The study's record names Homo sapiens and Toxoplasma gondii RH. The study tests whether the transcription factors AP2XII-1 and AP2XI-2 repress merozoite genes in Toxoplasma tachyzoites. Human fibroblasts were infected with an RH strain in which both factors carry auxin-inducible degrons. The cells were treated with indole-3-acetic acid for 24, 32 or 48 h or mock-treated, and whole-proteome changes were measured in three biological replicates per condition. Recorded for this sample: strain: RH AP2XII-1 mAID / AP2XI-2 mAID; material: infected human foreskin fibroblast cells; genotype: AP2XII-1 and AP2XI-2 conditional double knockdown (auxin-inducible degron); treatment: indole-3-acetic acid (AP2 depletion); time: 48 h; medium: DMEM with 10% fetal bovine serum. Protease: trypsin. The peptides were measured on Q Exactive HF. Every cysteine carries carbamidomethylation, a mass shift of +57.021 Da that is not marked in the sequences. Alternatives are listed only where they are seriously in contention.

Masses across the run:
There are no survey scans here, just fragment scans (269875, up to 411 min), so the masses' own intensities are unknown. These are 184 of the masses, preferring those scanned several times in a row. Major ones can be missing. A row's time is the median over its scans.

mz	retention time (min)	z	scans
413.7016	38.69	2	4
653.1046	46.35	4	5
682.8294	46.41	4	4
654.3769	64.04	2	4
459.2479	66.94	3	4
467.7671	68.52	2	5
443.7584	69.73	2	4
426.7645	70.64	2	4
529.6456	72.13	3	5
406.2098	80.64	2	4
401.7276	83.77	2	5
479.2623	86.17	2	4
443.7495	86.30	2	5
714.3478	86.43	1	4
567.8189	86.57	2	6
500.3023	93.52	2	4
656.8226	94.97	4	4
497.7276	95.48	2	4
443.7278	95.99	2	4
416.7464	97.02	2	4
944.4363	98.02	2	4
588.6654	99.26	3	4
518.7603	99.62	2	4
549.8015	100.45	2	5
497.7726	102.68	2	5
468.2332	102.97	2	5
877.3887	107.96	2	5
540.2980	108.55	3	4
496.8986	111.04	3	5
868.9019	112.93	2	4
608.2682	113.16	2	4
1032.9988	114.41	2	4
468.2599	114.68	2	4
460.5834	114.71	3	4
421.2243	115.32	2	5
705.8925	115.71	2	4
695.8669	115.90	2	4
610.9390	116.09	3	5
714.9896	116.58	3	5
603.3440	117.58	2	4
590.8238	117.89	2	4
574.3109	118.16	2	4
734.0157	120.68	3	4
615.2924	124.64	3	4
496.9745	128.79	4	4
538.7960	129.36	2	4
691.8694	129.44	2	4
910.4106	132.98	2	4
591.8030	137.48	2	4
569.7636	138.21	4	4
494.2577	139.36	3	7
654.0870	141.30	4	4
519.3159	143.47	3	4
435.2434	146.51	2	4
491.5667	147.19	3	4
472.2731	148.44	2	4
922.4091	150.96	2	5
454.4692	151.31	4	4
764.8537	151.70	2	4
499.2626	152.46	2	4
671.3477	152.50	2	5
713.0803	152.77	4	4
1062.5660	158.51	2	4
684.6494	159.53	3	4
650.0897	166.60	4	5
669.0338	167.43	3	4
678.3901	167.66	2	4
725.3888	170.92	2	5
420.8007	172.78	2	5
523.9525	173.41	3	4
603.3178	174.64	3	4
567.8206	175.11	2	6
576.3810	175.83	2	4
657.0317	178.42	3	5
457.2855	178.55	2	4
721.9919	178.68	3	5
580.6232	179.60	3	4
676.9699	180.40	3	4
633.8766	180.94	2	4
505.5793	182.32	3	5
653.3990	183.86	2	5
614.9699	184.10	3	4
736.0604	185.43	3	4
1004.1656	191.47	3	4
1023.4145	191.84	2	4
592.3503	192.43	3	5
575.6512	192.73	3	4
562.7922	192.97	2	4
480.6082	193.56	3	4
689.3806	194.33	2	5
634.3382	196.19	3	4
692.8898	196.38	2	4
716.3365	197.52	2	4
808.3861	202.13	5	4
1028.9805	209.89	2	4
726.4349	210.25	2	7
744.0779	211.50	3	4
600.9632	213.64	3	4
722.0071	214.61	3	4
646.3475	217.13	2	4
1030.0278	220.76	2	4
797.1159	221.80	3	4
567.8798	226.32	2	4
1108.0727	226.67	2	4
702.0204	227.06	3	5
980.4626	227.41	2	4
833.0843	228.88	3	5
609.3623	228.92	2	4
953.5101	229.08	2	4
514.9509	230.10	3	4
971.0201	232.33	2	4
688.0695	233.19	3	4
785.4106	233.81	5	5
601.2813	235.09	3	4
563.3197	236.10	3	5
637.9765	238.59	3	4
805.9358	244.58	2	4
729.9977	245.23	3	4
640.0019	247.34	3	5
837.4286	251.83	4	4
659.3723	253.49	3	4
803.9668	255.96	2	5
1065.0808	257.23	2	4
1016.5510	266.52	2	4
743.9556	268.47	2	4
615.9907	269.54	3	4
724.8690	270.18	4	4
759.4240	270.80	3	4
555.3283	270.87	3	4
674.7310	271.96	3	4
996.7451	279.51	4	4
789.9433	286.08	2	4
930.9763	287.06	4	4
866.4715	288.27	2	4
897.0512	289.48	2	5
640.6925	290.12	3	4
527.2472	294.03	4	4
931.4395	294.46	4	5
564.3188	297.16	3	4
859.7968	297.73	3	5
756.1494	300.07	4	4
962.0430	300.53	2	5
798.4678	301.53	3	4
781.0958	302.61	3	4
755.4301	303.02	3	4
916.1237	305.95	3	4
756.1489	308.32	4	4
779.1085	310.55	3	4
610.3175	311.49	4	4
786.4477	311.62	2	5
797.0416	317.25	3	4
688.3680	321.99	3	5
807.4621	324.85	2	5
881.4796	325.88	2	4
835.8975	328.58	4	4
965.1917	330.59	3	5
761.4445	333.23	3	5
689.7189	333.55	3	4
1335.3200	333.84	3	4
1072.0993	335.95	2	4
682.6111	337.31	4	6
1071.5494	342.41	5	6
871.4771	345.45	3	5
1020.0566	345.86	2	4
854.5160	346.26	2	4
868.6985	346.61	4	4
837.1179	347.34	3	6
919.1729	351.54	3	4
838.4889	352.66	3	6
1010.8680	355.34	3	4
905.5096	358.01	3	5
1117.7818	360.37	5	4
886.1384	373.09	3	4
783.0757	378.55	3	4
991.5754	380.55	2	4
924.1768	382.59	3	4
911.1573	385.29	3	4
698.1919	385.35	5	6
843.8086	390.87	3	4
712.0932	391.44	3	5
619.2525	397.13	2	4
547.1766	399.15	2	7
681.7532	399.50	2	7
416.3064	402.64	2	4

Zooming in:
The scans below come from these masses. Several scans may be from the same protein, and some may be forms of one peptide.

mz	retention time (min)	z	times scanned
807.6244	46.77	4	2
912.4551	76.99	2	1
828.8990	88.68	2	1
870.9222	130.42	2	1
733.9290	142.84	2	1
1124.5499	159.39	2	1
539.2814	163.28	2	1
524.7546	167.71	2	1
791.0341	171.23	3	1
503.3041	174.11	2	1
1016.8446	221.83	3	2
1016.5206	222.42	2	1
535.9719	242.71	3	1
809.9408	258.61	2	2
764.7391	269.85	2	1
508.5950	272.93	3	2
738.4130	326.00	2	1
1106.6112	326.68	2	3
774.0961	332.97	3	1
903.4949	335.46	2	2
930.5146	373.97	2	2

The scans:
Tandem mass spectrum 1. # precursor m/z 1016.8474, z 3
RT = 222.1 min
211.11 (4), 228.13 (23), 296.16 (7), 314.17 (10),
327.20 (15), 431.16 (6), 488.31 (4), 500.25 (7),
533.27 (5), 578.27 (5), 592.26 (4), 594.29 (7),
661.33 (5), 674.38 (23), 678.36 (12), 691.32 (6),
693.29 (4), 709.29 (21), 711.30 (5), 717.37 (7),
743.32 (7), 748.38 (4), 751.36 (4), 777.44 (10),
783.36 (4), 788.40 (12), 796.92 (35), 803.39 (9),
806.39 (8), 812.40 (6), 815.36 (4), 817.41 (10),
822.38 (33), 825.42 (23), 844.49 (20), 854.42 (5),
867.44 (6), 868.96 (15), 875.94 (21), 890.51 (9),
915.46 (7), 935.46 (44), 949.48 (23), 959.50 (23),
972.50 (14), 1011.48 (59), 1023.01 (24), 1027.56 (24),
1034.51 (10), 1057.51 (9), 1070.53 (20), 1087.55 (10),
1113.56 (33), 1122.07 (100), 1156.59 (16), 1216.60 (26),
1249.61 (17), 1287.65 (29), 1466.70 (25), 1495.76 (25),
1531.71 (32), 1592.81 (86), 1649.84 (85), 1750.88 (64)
ID: VQVLSYDPTFFTGPPNQEHLVQQFQK at M+1 (confident, 99%)
Annotation:
y5 678.36
y6 777.44
y7 890.51
y8 1027.56
y9 1156.59
y12 1495.76
y12 2+ 748.38
y13 1592.81
y13 2+ 796.92
y14 2+ 825.42
y15 1750.88
y15 2+ 875.94
y16 2+ 949.48
y17 2+ 1023.01
y19 2+ 1122.07
b2 228.13
b3 327.20
b15 1649.84
b22 2+ 1249.61
y4-NH3 533.27
y5-NH3 661.33
y13-NH3 2+ 788.40
y15-NH3 2+ 867.44
y19-NH3 2+ 1113.56
b2-NH3 211.11
b19-H2O 2+ 1070.53
PTFFT internal 594.29

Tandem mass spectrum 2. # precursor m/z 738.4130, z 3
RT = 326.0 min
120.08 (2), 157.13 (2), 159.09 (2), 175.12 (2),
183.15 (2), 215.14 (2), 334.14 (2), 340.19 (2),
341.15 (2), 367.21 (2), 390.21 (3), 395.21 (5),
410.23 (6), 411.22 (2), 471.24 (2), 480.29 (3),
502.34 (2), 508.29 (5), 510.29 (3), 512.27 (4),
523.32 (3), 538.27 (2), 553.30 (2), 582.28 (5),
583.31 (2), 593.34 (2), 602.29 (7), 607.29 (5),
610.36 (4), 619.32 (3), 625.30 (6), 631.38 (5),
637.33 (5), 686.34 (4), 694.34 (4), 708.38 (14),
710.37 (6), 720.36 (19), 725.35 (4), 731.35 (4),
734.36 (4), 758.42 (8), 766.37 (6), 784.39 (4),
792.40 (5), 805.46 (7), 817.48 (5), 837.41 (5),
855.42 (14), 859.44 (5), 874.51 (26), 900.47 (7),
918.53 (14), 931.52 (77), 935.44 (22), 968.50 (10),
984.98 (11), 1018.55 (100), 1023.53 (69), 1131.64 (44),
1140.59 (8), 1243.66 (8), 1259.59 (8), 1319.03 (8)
ID: EASASPALGALLLSGGSVETLLR at M+1 (confident, 99%)
Annotation:
y1 175.12
y4 502.34
y5 631.38
y7 817.48
y8 874.51
y9 931.52
y10 1018.55
y11 1131.64
b9 784.39
b10 855.42
b11 968.50
y19-H2O 2+ 918.53
b4-H2O 341.15
b9-H2O 766.37
b10-H2O 837.41
TL internal 215.14

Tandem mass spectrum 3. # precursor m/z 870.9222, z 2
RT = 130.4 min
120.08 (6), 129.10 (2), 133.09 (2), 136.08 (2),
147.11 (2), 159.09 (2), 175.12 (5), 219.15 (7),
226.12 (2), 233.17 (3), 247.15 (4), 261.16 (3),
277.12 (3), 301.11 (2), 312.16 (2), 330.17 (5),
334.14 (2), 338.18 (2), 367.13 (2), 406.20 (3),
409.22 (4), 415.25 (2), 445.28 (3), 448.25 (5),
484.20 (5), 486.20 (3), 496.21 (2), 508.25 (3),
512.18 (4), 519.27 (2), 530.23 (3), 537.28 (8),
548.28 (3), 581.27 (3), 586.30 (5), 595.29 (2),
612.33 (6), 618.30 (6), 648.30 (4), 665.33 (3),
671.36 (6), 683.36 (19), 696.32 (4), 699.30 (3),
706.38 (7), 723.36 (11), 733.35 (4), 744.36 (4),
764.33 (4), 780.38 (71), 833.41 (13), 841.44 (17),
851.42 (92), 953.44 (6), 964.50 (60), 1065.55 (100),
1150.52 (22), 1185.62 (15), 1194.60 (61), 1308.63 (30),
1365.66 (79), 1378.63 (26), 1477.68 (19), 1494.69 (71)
ID: VFEGNETLAGWQAYR (confident, 99%)
Annotation:
y1 175.12
y2 338.18
y3 409.22
y4 537.28
y5 723.36
y6 780.38
y7 851.42
y8 964.50
y9 1065.55
y10 1194.60
y11 1308.63
y12 1365.66
y13 1494.69
b2 247.15
y4-H2O 519.27
y13-NH3 1477.68
b5-NH3 530.23
a2 219.15
FE internal 277.12
EGN internal 301.11
FEG internal 334.14
imm F 120.08
imm Y 136.08

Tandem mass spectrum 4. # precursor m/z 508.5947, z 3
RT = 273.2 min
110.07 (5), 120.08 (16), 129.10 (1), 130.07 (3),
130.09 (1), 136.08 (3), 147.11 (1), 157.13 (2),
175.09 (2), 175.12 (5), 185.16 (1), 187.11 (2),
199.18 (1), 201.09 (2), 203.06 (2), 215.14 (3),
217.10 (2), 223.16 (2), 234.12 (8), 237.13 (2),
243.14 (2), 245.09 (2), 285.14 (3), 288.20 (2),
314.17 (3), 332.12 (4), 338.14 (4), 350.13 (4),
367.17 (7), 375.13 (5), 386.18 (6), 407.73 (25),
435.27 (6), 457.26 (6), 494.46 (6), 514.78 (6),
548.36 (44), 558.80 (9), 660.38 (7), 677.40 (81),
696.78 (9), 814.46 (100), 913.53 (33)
ID: NFFSDVHELFLR (confident, 99%)
Annotation:
y1 175.12
y2 288.20
y3 435.27
y4 548.36
y5 677.40
y6 814.46
y6 2+ 407.73
y7 913.53
y7 2+ 457.26
y8 2+ 514.78
y5-NH3 660.38
b2-NH3 245.09
a2 234.12
SD internal 203.06
EL-CO internal 215.14
VH internal 237.13
EL internal 243.14
FSD-H2O internal 332.12
FSD internal 350.13
imm H 110.07
imm F 120.08

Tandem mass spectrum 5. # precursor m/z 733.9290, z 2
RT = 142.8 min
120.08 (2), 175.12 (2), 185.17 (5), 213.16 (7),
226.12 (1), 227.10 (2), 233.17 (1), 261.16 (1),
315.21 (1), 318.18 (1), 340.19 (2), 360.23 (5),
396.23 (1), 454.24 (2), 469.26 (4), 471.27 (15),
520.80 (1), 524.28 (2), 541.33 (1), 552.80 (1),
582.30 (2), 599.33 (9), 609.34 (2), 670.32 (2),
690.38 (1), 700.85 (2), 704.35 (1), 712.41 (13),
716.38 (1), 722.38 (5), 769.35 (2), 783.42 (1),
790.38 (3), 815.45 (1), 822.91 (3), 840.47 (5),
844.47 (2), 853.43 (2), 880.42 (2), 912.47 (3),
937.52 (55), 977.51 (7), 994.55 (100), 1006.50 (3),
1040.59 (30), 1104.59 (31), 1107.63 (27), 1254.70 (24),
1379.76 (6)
ID: LVFLGPQLQPAQR (confident, 99%)
Annotation:
y1 175.12
y4 471.27
y5 599.33
y6 712.41
y7 840.47
y8 937.52
y8 2+ 469.26
y9 994.55
y10 1107.63
y11 1254.70
b2 213.16
b3 360.23
y4-NH3 454.24
y5-NH3 582.30
y9-NH3 977.51
a2 185.17
PQ internal 226.12
FL-CO internal 233.17
FL internal 261.16
FLG internal 318.18
LGPQ internal 396.23
imm F 120.08

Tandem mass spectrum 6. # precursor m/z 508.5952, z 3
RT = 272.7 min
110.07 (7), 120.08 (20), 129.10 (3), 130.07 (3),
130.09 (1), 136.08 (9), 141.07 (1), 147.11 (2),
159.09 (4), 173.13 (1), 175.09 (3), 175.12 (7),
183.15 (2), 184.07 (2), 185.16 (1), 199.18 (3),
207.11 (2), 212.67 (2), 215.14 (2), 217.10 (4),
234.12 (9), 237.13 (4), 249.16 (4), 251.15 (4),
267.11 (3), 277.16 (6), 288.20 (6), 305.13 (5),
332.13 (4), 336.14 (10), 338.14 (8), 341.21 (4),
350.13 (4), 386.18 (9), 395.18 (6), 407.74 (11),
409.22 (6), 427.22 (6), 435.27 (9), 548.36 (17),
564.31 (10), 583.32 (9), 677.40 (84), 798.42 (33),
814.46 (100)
Same precursor as scan 4. Shared peaks include that scan's y1, y2, y3, y4, y5, y6 and y6 2+.
ID: NFFSDVHELFLR (confident, 99%)
Annotation:
y1 175.12
y2 288.20
y3 435.27
y4 548.36
y5 677.40
y6 814.46
y6 2+ 407.74
a2 234.12
VH internal 237.13
HE internal 267.11
FSD-H2O internal 332.13
FSD internal 350.13
imm H 110.07
imm F 120.08

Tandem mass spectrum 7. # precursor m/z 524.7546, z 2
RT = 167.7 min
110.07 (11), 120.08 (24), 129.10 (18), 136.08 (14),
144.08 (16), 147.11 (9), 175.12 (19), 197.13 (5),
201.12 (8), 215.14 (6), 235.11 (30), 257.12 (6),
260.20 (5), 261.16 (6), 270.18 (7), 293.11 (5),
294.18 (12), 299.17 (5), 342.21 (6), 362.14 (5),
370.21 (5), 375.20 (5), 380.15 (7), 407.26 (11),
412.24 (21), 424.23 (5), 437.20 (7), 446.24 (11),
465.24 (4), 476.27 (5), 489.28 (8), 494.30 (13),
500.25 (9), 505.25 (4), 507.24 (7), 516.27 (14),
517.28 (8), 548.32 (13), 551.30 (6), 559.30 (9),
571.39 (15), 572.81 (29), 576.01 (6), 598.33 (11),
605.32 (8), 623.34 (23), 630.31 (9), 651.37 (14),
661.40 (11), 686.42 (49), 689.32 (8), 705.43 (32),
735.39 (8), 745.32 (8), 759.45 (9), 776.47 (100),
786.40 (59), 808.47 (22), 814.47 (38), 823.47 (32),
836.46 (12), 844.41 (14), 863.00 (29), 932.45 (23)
ID: DFYESLFK (confident, 99%)
Annotation:
y1 147.11
y2 294.18
y3 407.26
y4 494.30
y5 623.34
y6 786.40
y1-H2O 129.10
a2 235.11
YES-H2O internal 362.14
YES internal 380.15
imm F 120.08
imm Y 136.08

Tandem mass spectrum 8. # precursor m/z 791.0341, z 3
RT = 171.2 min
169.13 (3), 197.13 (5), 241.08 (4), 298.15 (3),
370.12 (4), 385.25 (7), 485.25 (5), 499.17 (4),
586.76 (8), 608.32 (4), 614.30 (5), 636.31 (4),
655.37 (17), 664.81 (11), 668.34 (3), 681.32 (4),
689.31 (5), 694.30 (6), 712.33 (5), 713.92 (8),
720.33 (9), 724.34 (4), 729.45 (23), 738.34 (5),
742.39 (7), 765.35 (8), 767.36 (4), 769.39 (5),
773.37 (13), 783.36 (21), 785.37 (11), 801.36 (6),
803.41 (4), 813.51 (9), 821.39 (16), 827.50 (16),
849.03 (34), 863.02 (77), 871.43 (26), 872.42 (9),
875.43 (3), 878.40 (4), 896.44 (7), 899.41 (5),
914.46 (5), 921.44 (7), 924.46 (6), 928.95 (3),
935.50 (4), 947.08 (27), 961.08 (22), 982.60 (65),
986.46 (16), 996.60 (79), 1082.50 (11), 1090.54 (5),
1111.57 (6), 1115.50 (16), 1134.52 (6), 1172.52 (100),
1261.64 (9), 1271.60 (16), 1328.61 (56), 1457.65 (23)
ID: QEEELTALEGVGEDEKEYFR (fairly confident, 90%)
Annotation:
y3 485.25
y4 614.30
y5 742.39
y6 871.43
y7 986.46
y8 1115.50
y9 1172.52
y9 2+ 586.76
y10 1271.60
y11 1328.61
y11 2+ 664.81
y12 1457.65
y14 2+ 821.39
b7 801.36
y12-H2O 2+ 720.33
b2-NH3 241.08
b3-NH3 370.12
b7-H2O 783.36
b8-H2O 896.44
b10-H2O 1082.50
a7 773.37

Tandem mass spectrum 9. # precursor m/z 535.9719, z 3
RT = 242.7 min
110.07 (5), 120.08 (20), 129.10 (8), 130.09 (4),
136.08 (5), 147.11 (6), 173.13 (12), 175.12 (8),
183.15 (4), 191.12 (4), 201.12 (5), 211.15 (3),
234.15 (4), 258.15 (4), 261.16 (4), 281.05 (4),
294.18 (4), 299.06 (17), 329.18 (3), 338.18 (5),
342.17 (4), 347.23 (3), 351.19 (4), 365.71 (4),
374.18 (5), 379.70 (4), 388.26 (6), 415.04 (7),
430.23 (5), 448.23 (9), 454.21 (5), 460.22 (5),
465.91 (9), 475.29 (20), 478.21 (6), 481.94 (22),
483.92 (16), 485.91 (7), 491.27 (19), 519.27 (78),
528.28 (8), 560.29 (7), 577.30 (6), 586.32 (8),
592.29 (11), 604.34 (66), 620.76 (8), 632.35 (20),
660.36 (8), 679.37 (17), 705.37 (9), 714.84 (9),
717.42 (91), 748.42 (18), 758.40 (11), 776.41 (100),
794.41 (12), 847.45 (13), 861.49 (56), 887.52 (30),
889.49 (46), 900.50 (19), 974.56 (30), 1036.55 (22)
ID: RGFSALSGLLESAGLK (confident, 99%)
Annotation:
y1 147.11
y4 388.26
y5 475.29
y6 604.34
y7 717.42
y9 887.52
y10 974.56
b4 448.23
b5 519.27
b6 632.35
b8 776.41
b9 889.49
y1-H2O 129.10
y1-NH3 130.09
y6-H2O 586.32
b4-H2O 430.23
b7-H2O 2+ 351.19
b8-H2O 758.40
b8-H2O 2+ 379.70
a5 491.27
a8 748.42
LS-CO internal 173.13
LS internal 201.12
LSG internal 258.15
imm F 120.08

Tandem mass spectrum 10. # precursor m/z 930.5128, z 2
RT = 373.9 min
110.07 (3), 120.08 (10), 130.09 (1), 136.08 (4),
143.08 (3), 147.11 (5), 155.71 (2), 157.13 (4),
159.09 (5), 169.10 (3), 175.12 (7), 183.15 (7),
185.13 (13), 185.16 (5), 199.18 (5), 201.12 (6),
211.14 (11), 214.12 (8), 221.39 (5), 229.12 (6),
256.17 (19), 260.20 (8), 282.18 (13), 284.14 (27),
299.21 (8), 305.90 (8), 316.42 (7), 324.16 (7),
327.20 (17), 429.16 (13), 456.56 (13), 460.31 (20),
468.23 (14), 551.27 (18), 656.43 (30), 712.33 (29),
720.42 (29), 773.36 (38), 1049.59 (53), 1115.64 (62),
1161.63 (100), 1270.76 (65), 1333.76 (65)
ID: LAAAAETALDNVLM(ox)SILK (confident, 99%)
Annotation:
y1 147.11
y2 260.20
y4 460.31
y6 720.42
y10 1161.63
y12 1333.76
b2 185.13
b3 256.17
b4 327.20
y1-NH3 130.09
y6-CH4SO 656.43
a2 157.13
a4 299.21
AAA internal 214.12

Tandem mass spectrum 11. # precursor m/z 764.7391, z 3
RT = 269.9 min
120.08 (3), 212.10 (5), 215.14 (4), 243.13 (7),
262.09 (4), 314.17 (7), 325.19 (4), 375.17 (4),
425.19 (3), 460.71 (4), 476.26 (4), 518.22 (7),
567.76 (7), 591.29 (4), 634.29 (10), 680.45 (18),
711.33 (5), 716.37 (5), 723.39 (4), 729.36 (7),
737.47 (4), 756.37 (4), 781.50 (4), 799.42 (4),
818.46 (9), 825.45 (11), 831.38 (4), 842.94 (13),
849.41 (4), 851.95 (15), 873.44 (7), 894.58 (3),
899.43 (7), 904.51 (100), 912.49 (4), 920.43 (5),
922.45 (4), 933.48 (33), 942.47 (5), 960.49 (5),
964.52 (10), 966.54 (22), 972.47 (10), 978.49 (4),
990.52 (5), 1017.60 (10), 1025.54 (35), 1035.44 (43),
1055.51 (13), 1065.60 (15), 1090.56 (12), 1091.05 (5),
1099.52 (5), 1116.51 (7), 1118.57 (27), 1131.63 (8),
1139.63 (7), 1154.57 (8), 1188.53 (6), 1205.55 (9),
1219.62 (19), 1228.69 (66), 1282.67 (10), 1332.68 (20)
ID: IEALYQELLEIEREDTTVK (fairly confident, 90%)
Annotation:
y9 1090.56
y10 1219.62
y11 1332.68
y12 2+ 723.39
y14 2+ 851.95
y15 2+ 933.48
y17 2+ 1025.54
b2 243.13
b3 314.17
b8 960.49
y14-H2O 2+ 842.94
a2 215.14

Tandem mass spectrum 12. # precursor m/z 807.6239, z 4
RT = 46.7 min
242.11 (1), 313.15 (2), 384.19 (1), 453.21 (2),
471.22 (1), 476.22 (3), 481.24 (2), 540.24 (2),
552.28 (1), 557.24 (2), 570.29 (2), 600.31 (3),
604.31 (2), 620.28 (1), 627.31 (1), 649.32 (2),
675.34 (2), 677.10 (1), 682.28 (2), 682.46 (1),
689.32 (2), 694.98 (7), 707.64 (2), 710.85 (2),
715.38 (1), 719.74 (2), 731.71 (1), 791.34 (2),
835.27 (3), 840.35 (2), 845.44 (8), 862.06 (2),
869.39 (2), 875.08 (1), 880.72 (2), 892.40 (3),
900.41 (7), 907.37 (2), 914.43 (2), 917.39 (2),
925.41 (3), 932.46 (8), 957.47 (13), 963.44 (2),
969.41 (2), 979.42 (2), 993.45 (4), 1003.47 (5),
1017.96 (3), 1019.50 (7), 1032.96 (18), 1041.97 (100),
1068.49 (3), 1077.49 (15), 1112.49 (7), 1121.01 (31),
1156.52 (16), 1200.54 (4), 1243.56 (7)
ID: SATAASVGPSSASAPADSSSHSASHSSPVSQEASK (fairly confident, 90%)
Annotation:
y6 649.32
y8 845.44
y9 932.46
y10 1019.50
y18 2+ 900.41
y20 2+ 993.45
y21 2+ 1041.97
y21 3+ 694.98
y22 2+ 1077.49
y23 2+ 1121.01
y24 2+ 1156.52
y26 2+ 1243.56
y28 3+ 880.72
y21-H2O 2+ 1032.96
y22-H2O 2+ 1068.49
y23-NH3 2+ 1112.49
b3-H2O 242.11
b4-H2O 313.15
b5-H2O 384.19
b6-H2O 471.22
b7-H2O 570.29
b8-H2O 627.31

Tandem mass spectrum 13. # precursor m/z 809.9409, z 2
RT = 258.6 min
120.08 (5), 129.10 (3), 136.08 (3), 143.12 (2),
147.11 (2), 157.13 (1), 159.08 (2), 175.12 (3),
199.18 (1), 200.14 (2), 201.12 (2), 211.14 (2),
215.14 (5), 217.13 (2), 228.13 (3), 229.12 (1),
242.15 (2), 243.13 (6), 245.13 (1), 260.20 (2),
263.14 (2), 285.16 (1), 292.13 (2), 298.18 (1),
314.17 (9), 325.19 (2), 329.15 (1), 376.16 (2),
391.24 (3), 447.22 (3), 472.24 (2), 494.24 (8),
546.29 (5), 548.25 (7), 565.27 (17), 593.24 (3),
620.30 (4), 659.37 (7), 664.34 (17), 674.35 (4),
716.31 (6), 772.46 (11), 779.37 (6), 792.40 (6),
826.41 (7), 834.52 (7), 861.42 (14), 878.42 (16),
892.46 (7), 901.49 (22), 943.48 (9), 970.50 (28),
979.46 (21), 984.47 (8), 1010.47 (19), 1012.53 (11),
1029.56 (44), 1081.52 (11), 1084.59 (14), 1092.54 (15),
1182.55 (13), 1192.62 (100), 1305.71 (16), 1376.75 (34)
Compared with scan 11, this peptide measures about 673.33 Da lighter. Shared peaks include that scan's b2 and b3. Shifted by that mass: that scan's y10 to 546.29 (y4 here).
ID: IEALYQELLEIER (confident, 99%)
Annotation:
y1 175.12
y4 546.29
y5 659.37
y6 772.46
y7 901.49
y8 1029.56
y9 1192.62
y10 1305.71
y11 1376.75
b2 243.13
b3 314.17
y8-NH3 1012.53
b8-NH3 943.48
a2 215.14
YQ internal 292.13
imm Y 136.08

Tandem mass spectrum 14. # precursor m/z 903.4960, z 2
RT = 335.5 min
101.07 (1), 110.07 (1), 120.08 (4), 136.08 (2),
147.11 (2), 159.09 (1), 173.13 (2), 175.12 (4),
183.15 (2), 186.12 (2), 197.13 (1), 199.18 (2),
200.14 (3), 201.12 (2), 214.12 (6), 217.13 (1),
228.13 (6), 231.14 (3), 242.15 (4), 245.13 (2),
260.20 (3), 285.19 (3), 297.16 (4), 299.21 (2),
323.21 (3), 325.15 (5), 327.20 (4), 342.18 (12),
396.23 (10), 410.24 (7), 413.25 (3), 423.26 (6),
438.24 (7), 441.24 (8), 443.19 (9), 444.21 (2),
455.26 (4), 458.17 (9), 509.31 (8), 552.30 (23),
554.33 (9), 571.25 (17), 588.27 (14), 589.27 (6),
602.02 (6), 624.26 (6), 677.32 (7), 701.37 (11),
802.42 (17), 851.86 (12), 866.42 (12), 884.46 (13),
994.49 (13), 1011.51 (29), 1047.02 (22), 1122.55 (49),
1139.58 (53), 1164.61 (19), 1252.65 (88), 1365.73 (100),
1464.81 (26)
ID: GGVQVLLQQW(diox)IEYIK (fairly confident, 85%)
Annotation:
y1 147.11
y2 260.20
y3 423.26
y4 552.30
y7 1011.51
y8 1139.58
y9 1252.65
y10 1365.73
y11 1464.81
b3 214.12
b4 342.18
b5 441.24
b6 554.33
y6-NH3 866.42
y7-NH3 994.49
y8-NH3 1122.55
b4-NH3 325.15
a3 186.12
a5 413.25
VQ-CO internal 200.14
VQ internal 228.13
LQ internal 242.15
VQV internal 327.20
W(diox)IEY internal 624.26
imm Q 101.07
imm Y 136.08
imm W 159.09

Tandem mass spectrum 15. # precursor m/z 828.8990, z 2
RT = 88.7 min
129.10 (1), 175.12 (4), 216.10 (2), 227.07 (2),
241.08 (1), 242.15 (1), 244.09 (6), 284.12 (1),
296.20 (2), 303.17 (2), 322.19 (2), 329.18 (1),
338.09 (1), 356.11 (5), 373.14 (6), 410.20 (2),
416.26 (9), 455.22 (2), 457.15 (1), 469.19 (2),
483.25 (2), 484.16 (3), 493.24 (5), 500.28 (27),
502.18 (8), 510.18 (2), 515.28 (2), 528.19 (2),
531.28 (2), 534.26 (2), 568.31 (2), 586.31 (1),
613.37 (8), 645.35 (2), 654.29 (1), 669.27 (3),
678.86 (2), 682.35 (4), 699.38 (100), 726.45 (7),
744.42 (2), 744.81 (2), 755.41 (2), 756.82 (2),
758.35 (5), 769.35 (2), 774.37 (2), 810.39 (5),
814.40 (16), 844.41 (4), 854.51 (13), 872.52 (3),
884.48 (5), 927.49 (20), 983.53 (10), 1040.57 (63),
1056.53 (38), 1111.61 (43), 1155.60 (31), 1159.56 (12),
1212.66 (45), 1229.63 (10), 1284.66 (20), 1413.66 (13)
ID: NEEEVELDPADLQR (fairly confident, 90%)
Annotation:
y1 175.12
y2 303.17
y3 416.26
y4 531.28
y6 699.38
y7 814.40
y8 927.49
y9 1056.53
y10 1155.60
y11 1284.66
b2 244.09
b3 373.14
b4 502.18
y6-NH3 682.35
b2-NH3 227.07
b3-NH3 356.11
b4-H2O 484.16
a2 216.10
LQ internal 242.15
DPA internal 284.12

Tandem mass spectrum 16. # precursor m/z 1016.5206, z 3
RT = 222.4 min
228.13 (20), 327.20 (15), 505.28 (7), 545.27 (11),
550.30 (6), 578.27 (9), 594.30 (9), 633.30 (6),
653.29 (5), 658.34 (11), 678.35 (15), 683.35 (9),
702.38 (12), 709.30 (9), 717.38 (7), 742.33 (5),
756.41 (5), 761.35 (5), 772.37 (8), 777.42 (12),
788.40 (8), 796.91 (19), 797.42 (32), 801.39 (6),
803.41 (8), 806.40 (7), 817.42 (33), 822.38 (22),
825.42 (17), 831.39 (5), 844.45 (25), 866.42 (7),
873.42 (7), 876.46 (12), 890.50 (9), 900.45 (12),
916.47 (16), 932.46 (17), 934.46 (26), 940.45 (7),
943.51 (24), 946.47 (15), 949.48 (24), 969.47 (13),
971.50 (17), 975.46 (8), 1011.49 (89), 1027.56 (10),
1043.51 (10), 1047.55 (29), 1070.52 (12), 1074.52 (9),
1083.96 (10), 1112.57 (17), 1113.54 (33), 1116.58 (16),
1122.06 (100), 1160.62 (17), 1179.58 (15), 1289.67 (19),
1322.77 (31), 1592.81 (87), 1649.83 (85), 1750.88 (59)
ID: VQVLSYDPTFFTGPPNQEHLVQQFQK (confident, 99%)
Annotation:
y4 550.30
y5 678.35
y6 777.42
y7 890.50
y8 1027.56
y13 1592.81
y13 2+ 796.91
y14 2+ 825.42
y15 1750.88
y16 2+ 949.48
y19 2+ 1122.06
y20 2+ 1179.58
b2 228.13
b3 327.20
b15 1649.83
y13-NH3 2+ 788.40
y19-NH3 2+ 1113.54
b19-H2O 2+ 1070.52
y13 2+ iso1 797.42

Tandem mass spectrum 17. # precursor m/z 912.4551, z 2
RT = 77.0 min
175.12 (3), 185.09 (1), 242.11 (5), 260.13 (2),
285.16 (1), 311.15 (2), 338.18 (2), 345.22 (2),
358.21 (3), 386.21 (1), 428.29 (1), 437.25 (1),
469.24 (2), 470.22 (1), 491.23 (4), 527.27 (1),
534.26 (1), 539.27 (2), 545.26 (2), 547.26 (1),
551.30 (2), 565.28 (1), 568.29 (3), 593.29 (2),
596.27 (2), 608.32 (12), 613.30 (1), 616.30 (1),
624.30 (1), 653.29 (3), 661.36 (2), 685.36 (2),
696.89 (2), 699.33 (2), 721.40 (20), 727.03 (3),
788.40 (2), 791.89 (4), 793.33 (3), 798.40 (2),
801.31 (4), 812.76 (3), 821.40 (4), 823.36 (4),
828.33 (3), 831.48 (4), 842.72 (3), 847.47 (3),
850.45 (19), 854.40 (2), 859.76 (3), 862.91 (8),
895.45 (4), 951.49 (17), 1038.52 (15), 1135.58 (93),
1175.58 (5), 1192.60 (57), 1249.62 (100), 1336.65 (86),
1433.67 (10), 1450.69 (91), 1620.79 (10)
ID: TTGLNSGGPSTELGNVYR at M+1 (confident, 99%)
Annotation:
y1 175.12
y2 338.18
y3 437.25
y4 551.30
y5 608.32
y6 721.40
y7 850.45
y8 951.49
y9 1038.52
y10 1135.58
y10 2+ 568.29
y11 1192.60
y12 1249.62
y13 1336.65
y14 1450.69
y16 1620.79
b3 260.13
y11-NH3 1175.58
y14-NH3 1433.67
b2-H2O 185.09
b3-H2O 242.11
b5-H2O 469.24
b5-NH3 470.22
b7-H2O 613.30
b10-H2O 854.40
GLN internal 285.16
TGLN internal 386.21

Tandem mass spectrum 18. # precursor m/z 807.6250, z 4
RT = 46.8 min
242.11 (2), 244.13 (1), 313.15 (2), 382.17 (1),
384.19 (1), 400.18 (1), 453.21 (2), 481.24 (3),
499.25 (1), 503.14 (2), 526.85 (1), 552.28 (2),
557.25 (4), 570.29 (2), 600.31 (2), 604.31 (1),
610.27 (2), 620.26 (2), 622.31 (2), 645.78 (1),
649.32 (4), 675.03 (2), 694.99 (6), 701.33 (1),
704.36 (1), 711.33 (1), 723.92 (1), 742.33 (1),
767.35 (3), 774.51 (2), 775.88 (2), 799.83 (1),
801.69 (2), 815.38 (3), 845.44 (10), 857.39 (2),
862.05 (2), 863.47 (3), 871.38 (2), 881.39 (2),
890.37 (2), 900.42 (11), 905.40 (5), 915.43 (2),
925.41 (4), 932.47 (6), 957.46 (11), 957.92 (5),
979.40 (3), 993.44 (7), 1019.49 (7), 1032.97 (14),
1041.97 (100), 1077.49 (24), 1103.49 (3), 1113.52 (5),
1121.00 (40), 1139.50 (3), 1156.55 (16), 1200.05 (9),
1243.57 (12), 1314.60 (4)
The same precursor as scan 12 and at about the same time. Recurring here: that scan's y9, y10, y18 2+, y20 2+, y21 2+, y21 3+, y22 2+ and y23 2+.
ID: SATAASVGPSSASAPADSSSHSASHSSPVSQEASK (fairly confident, 90%)
Annotation:
y6 649.32
y8 845.44
y9 932.47
y10 1019.49
y11 1156.55
y12 1243.57
y12 2+ 622.31
y13 1314.60
y14 2+ 701.33
y18 2+ 900.42
y19 2+ 957.92
y20 2+ 993.44
y21 2+ 1041.97
y21 3+ 694.99
y22 2+ 1077.49
y23 2+ 1121.00
y25 2+ 1200.05
y9-NH3 915.43
y21-H2O 2+ 1032.97
b3-H2O 242.11
b4-H2O 313.15
b5-H2O 384.19
b7-H2O 570.29
b26-H2O 2+ 1139.50

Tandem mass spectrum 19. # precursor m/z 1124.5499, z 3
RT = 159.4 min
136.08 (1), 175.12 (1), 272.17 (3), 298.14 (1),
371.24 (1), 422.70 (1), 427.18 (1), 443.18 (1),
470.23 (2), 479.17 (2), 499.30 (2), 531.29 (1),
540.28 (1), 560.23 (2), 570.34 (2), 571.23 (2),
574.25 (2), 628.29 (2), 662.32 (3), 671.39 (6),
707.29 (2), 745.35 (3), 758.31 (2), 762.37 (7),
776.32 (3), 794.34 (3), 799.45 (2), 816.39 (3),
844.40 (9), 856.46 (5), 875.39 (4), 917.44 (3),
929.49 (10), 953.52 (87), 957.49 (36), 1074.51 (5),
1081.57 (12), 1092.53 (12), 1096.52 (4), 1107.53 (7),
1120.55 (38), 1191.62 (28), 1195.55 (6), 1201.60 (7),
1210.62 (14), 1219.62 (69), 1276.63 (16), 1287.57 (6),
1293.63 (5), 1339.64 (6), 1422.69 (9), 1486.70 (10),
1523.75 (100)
ID: ERGDICLLYVGPTVDASPSEEQPGQTAGAVPR at M+2 (confident, 99%)
Annotation:
y1 175.12
y2 272.17
y3 371.24
y5 499.30
y6 570.34
y7 671.39
y8 799.45
y9 856.46
y10 953.52
y11 1081.57
y12 1210.62
y13 1339.64
y15 1523.75
y15 2+ 762.37
b7 844.40
b7 2+ 422.70
b8 957.49
b9 1120.55
b10 1219.62
b11 1276.63
b10-H2O 1201.60
a8 929.49
a10 1191.62
PSEE internal 443.18
imm Y 136.08

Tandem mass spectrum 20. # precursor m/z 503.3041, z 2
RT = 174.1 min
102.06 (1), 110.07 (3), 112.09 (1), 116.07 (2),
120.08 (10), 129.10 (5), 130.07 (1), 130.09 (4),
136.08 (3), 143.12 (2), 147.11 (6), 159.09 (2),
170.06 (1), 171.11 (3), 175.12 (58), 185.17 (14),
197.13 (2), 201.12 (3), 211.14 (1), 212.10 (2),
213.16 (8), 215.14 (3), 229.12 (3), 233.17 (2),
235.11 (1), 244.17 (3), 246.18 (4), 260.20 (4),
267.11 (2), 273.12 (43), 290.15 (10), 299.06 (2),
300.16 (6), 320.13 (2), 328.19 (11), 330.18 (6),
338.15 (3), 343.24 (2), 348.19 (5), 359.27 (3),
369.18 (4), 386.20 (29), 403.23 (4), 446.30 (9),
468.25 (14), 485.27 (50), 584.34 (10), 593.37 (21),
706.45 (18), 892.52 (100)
ID: IGELFSLVK (confident, 99%)
Annotation:
y1 147.11
y2 246.18
y3 359.27
y4 446.30
y5 593.37
y6 706.45
y8 892.52
b2 171.11
b3 300.16
y1-H2O 129.10
y1-NH3 130.09
y4-NH3 2+ 215.14
a2 143.12
LFS-H2O internal 330.18
LFS internal 348.19
imm E 102.06
imm F 120.08

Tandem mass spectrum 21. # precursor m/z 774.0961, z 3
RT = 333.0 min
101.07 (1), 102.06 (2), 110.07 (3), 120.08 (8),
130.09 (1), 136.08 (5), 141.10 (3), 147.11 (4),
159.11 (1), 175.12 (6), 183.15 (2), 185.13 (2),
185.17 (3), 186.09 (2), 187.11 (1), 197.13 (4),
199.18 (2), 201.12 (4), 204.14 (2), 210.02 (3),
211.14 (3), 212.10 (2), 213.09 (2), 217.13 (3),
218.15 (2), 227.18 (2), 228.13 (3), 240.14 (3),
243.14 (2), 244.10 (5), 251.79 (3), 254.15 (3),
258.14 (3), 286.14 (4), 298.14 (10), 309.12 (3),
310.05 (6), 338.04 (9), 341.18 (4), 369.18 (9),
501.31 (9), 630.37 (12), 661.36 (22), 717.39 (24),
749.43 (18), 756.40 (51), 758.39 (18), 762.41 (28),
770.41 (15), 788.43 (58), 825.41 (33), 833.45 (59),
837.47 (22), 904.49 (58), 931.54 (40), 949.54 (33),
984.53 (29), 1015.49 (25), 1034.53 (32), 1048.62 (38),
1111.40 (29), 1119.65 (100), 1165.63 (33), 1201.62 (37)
ID: ATVGAVLHSLVAPAEAAAW(diox)LAAAK (doubtful, 35%)
Annotation:
y1 147.11
y2 218.15
y7 762.41
y8 833.45
y9 904.49
y12 1201.62
b8 749.43
b10 949.54
b11 1048.62
b12 1119.65
y1-NH3 130.09
y2-NH3 201.12
b3-H2O 254.15
b10-H2O 931.54
LA internal 185.13
VGA internal 228.13
APA internal 240.14
TVG internal 258.14
PAE internal 298.14
APAE internal 369.18
imm E 102.06
imm H 110.07

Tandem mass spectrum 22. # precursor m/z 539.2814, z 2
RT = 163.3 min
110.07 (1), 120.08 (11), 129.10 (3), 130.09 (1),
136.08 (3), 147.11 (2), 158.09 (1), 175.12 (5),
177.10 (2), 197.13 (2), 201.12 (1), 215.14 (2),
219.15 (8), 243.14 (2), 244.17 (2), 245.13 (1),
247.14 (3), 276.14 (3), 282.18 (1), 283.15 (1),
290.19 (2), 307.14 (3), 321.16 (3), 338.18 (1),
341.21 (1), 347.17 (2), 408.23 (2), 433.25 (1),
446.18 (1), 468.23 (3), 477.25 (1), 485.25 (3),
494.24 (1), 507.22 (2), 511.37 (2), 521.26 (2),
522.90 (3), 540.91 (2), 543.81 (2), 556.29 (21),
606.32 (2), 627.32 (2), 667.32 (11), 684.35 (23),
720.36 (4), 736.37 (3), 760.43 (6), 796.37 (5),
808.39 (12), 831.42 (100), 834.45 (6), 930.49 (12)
ID: FVFQAFYR (confident, 99%)
Annotation:
y1 175.12
y2 338.18
y3 485.25
y4 556.29
y5 684.35
y6 831.42
y7 930.49
b2 247.14
y1-NH3 158.09
y2-NH3 321.16
y3-NH3 468.23
y5-NH3 667.32
a2 219.15
FQ internal 276.14
FQA internal 347.17
FQAF internal 494.24
imm F 120.08
imm Y 136.08

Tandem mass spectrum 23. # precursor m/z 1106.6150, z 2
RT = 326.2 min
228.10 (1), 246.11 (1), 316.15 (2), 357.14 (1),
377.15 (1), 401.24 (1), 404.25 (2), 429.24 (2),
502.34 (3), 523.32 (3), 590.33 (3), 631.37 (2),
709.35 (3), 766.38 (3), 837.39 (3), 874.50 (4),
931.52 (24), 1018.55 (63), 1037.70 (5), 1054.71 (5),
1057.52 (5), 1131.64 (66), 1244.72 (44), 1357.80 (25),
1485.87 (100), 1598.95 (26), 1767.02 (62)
ID: EASASPALGALLLSGGSVETLLR (confident, 98%)
Annotation:
y4 502.34
y5 631.37
y8 874.50
y9 931.52
y10 1018.55
y11 1131.64
y12 1244.72
y13 1357.80
y15 1485.87
y16 1598.95
y18 1767.02
b8-H2O 709.35
b9-H2O 766.38
SAS-H2O internal 228.10
SAS internal 246.11
SVE internal 316.15
PALGAL internal 523.32

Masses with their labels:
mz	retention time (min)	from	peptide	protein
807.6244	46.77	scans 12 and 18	SATAASVGPSSASAPADSSSHSASHSSPVSQEASK	Bromo domain-containing protein (A0A0F7V1R2)
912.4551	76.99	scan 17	TTGLNSGGPSTELGNVYR at M+1	Bromo domain-containing protein (A0A0F7V1R2)
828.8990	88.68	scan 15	NEEEVELDPADLQR	Diphthamide biosynthesis protein (B9QLS6)
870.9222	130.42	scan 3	VFEGNETLAGWQAYR	Diphthamide biosynthesis protein (B9QLS6)
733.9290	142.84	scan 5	LVFLGPQLQPAQR	Diphthamide biosynthesis protein (B9QLS6)
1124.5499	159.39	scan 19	ERGDICLLYVGPTVDASPSEEQPGQTAGAVPR at M+2	Diphthamide biosynthesis protein (B9QLS6)
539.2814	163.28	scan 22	FVFQAFYR	Diphthamide biosynthesis protein (B9QLS6)
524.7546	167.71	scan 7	DFYESLFK	SNF2/RAD54 helicase family protein (V4ZFK2)
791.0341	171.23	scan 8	QEEELTALEGVGEDEKEYFR	Diphthamide biosynthesis protein (B9QLS6)
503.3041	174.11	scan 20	IGELFSLVK	SNF2/RAD54 helicase family protein (V4ZFK2)
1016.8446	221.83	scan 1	VQVLSYDPTFFTGPPNQEHLVQQFQK at M+1	Diphthamide biosynthesis protein (B9QLS6)
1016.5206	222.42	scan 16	VQVLSYDPTFFTGPPNQEHLVQQFQK	Diphthamide biosynthesis protein (B9QLS6)
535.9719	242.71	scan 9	RGFSALSGLLESAGLK	Bromo domain-containing protein (A0A0F7V1R2)
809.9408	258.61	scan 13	IEALYQELLEIER	SNF2/RAD54 helicase family protein (V4ZFK2)
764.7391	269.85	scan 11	IEALYQELLEIEREDTTVK	SNF2/RAD54 helicase family protein (V4ZFK2)
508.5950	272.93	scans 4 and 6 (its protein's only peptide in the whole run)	NFFSDVHELFLR	Mbp-1 interacting protein-2a family protein (A0A125YKI3) (rests on one peptide)
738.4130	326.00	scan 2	EASASPALGALLLSGGSVETLLR at M+1	Diphthamide biosynthesis protein (B9QLS6)
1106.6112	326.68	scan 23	EASASPALGALLLSGGSVETLLR	Diphthamide biosynthesis protein (B9QLS6)
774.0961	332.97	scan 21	ATVGAVLHSLVAPAEAAAW(diox)LAAAK (only a guess)	SNF2/RAD54 helicase family protein (V4ZFK2), if the peptide is right
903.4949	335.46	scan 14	GGVQVLLQQW(diox)IEYIK	CUL4B
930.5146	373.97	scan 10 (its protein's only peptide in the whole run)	LAAAAETALDNVLM(ox)SILK	Uncharacterized protein (B9QF02) (rests on one peptide)

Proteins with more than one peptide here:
- Scans 1, 2, 3, 5, 8, 15, 16, 19, 22 and 23: 8 peptides of Diphthamide biosynthesis protein (BN1205_070480, B9QLS6, Toxoplasma gondii). These scans cover residues 4-26, 625-638, 691-703, 740-747, 801-832, 861-875, 900-925 and 985-1004 of its 1283 residues.
- Scans 7, 11, 13 and 20: 4 peptides of SNF2/RAD54 helicase family protein (BN1205_067440, V4ZFK2, Toxoplasma gondii). These scans cover residues 1157-1165, 1276-1283 and 1530-1548 of its 1700 residues. Scan 21 may belong here too.
- Scans 9, 12, 17 and 18: 3 peptides of Bromo domain-containing protein (BN1205_049090, A0A0F7V1R2, Toxoplasma gondii). These scans cover residues 185-200, 218-252 and 431-448 of its 664 residues.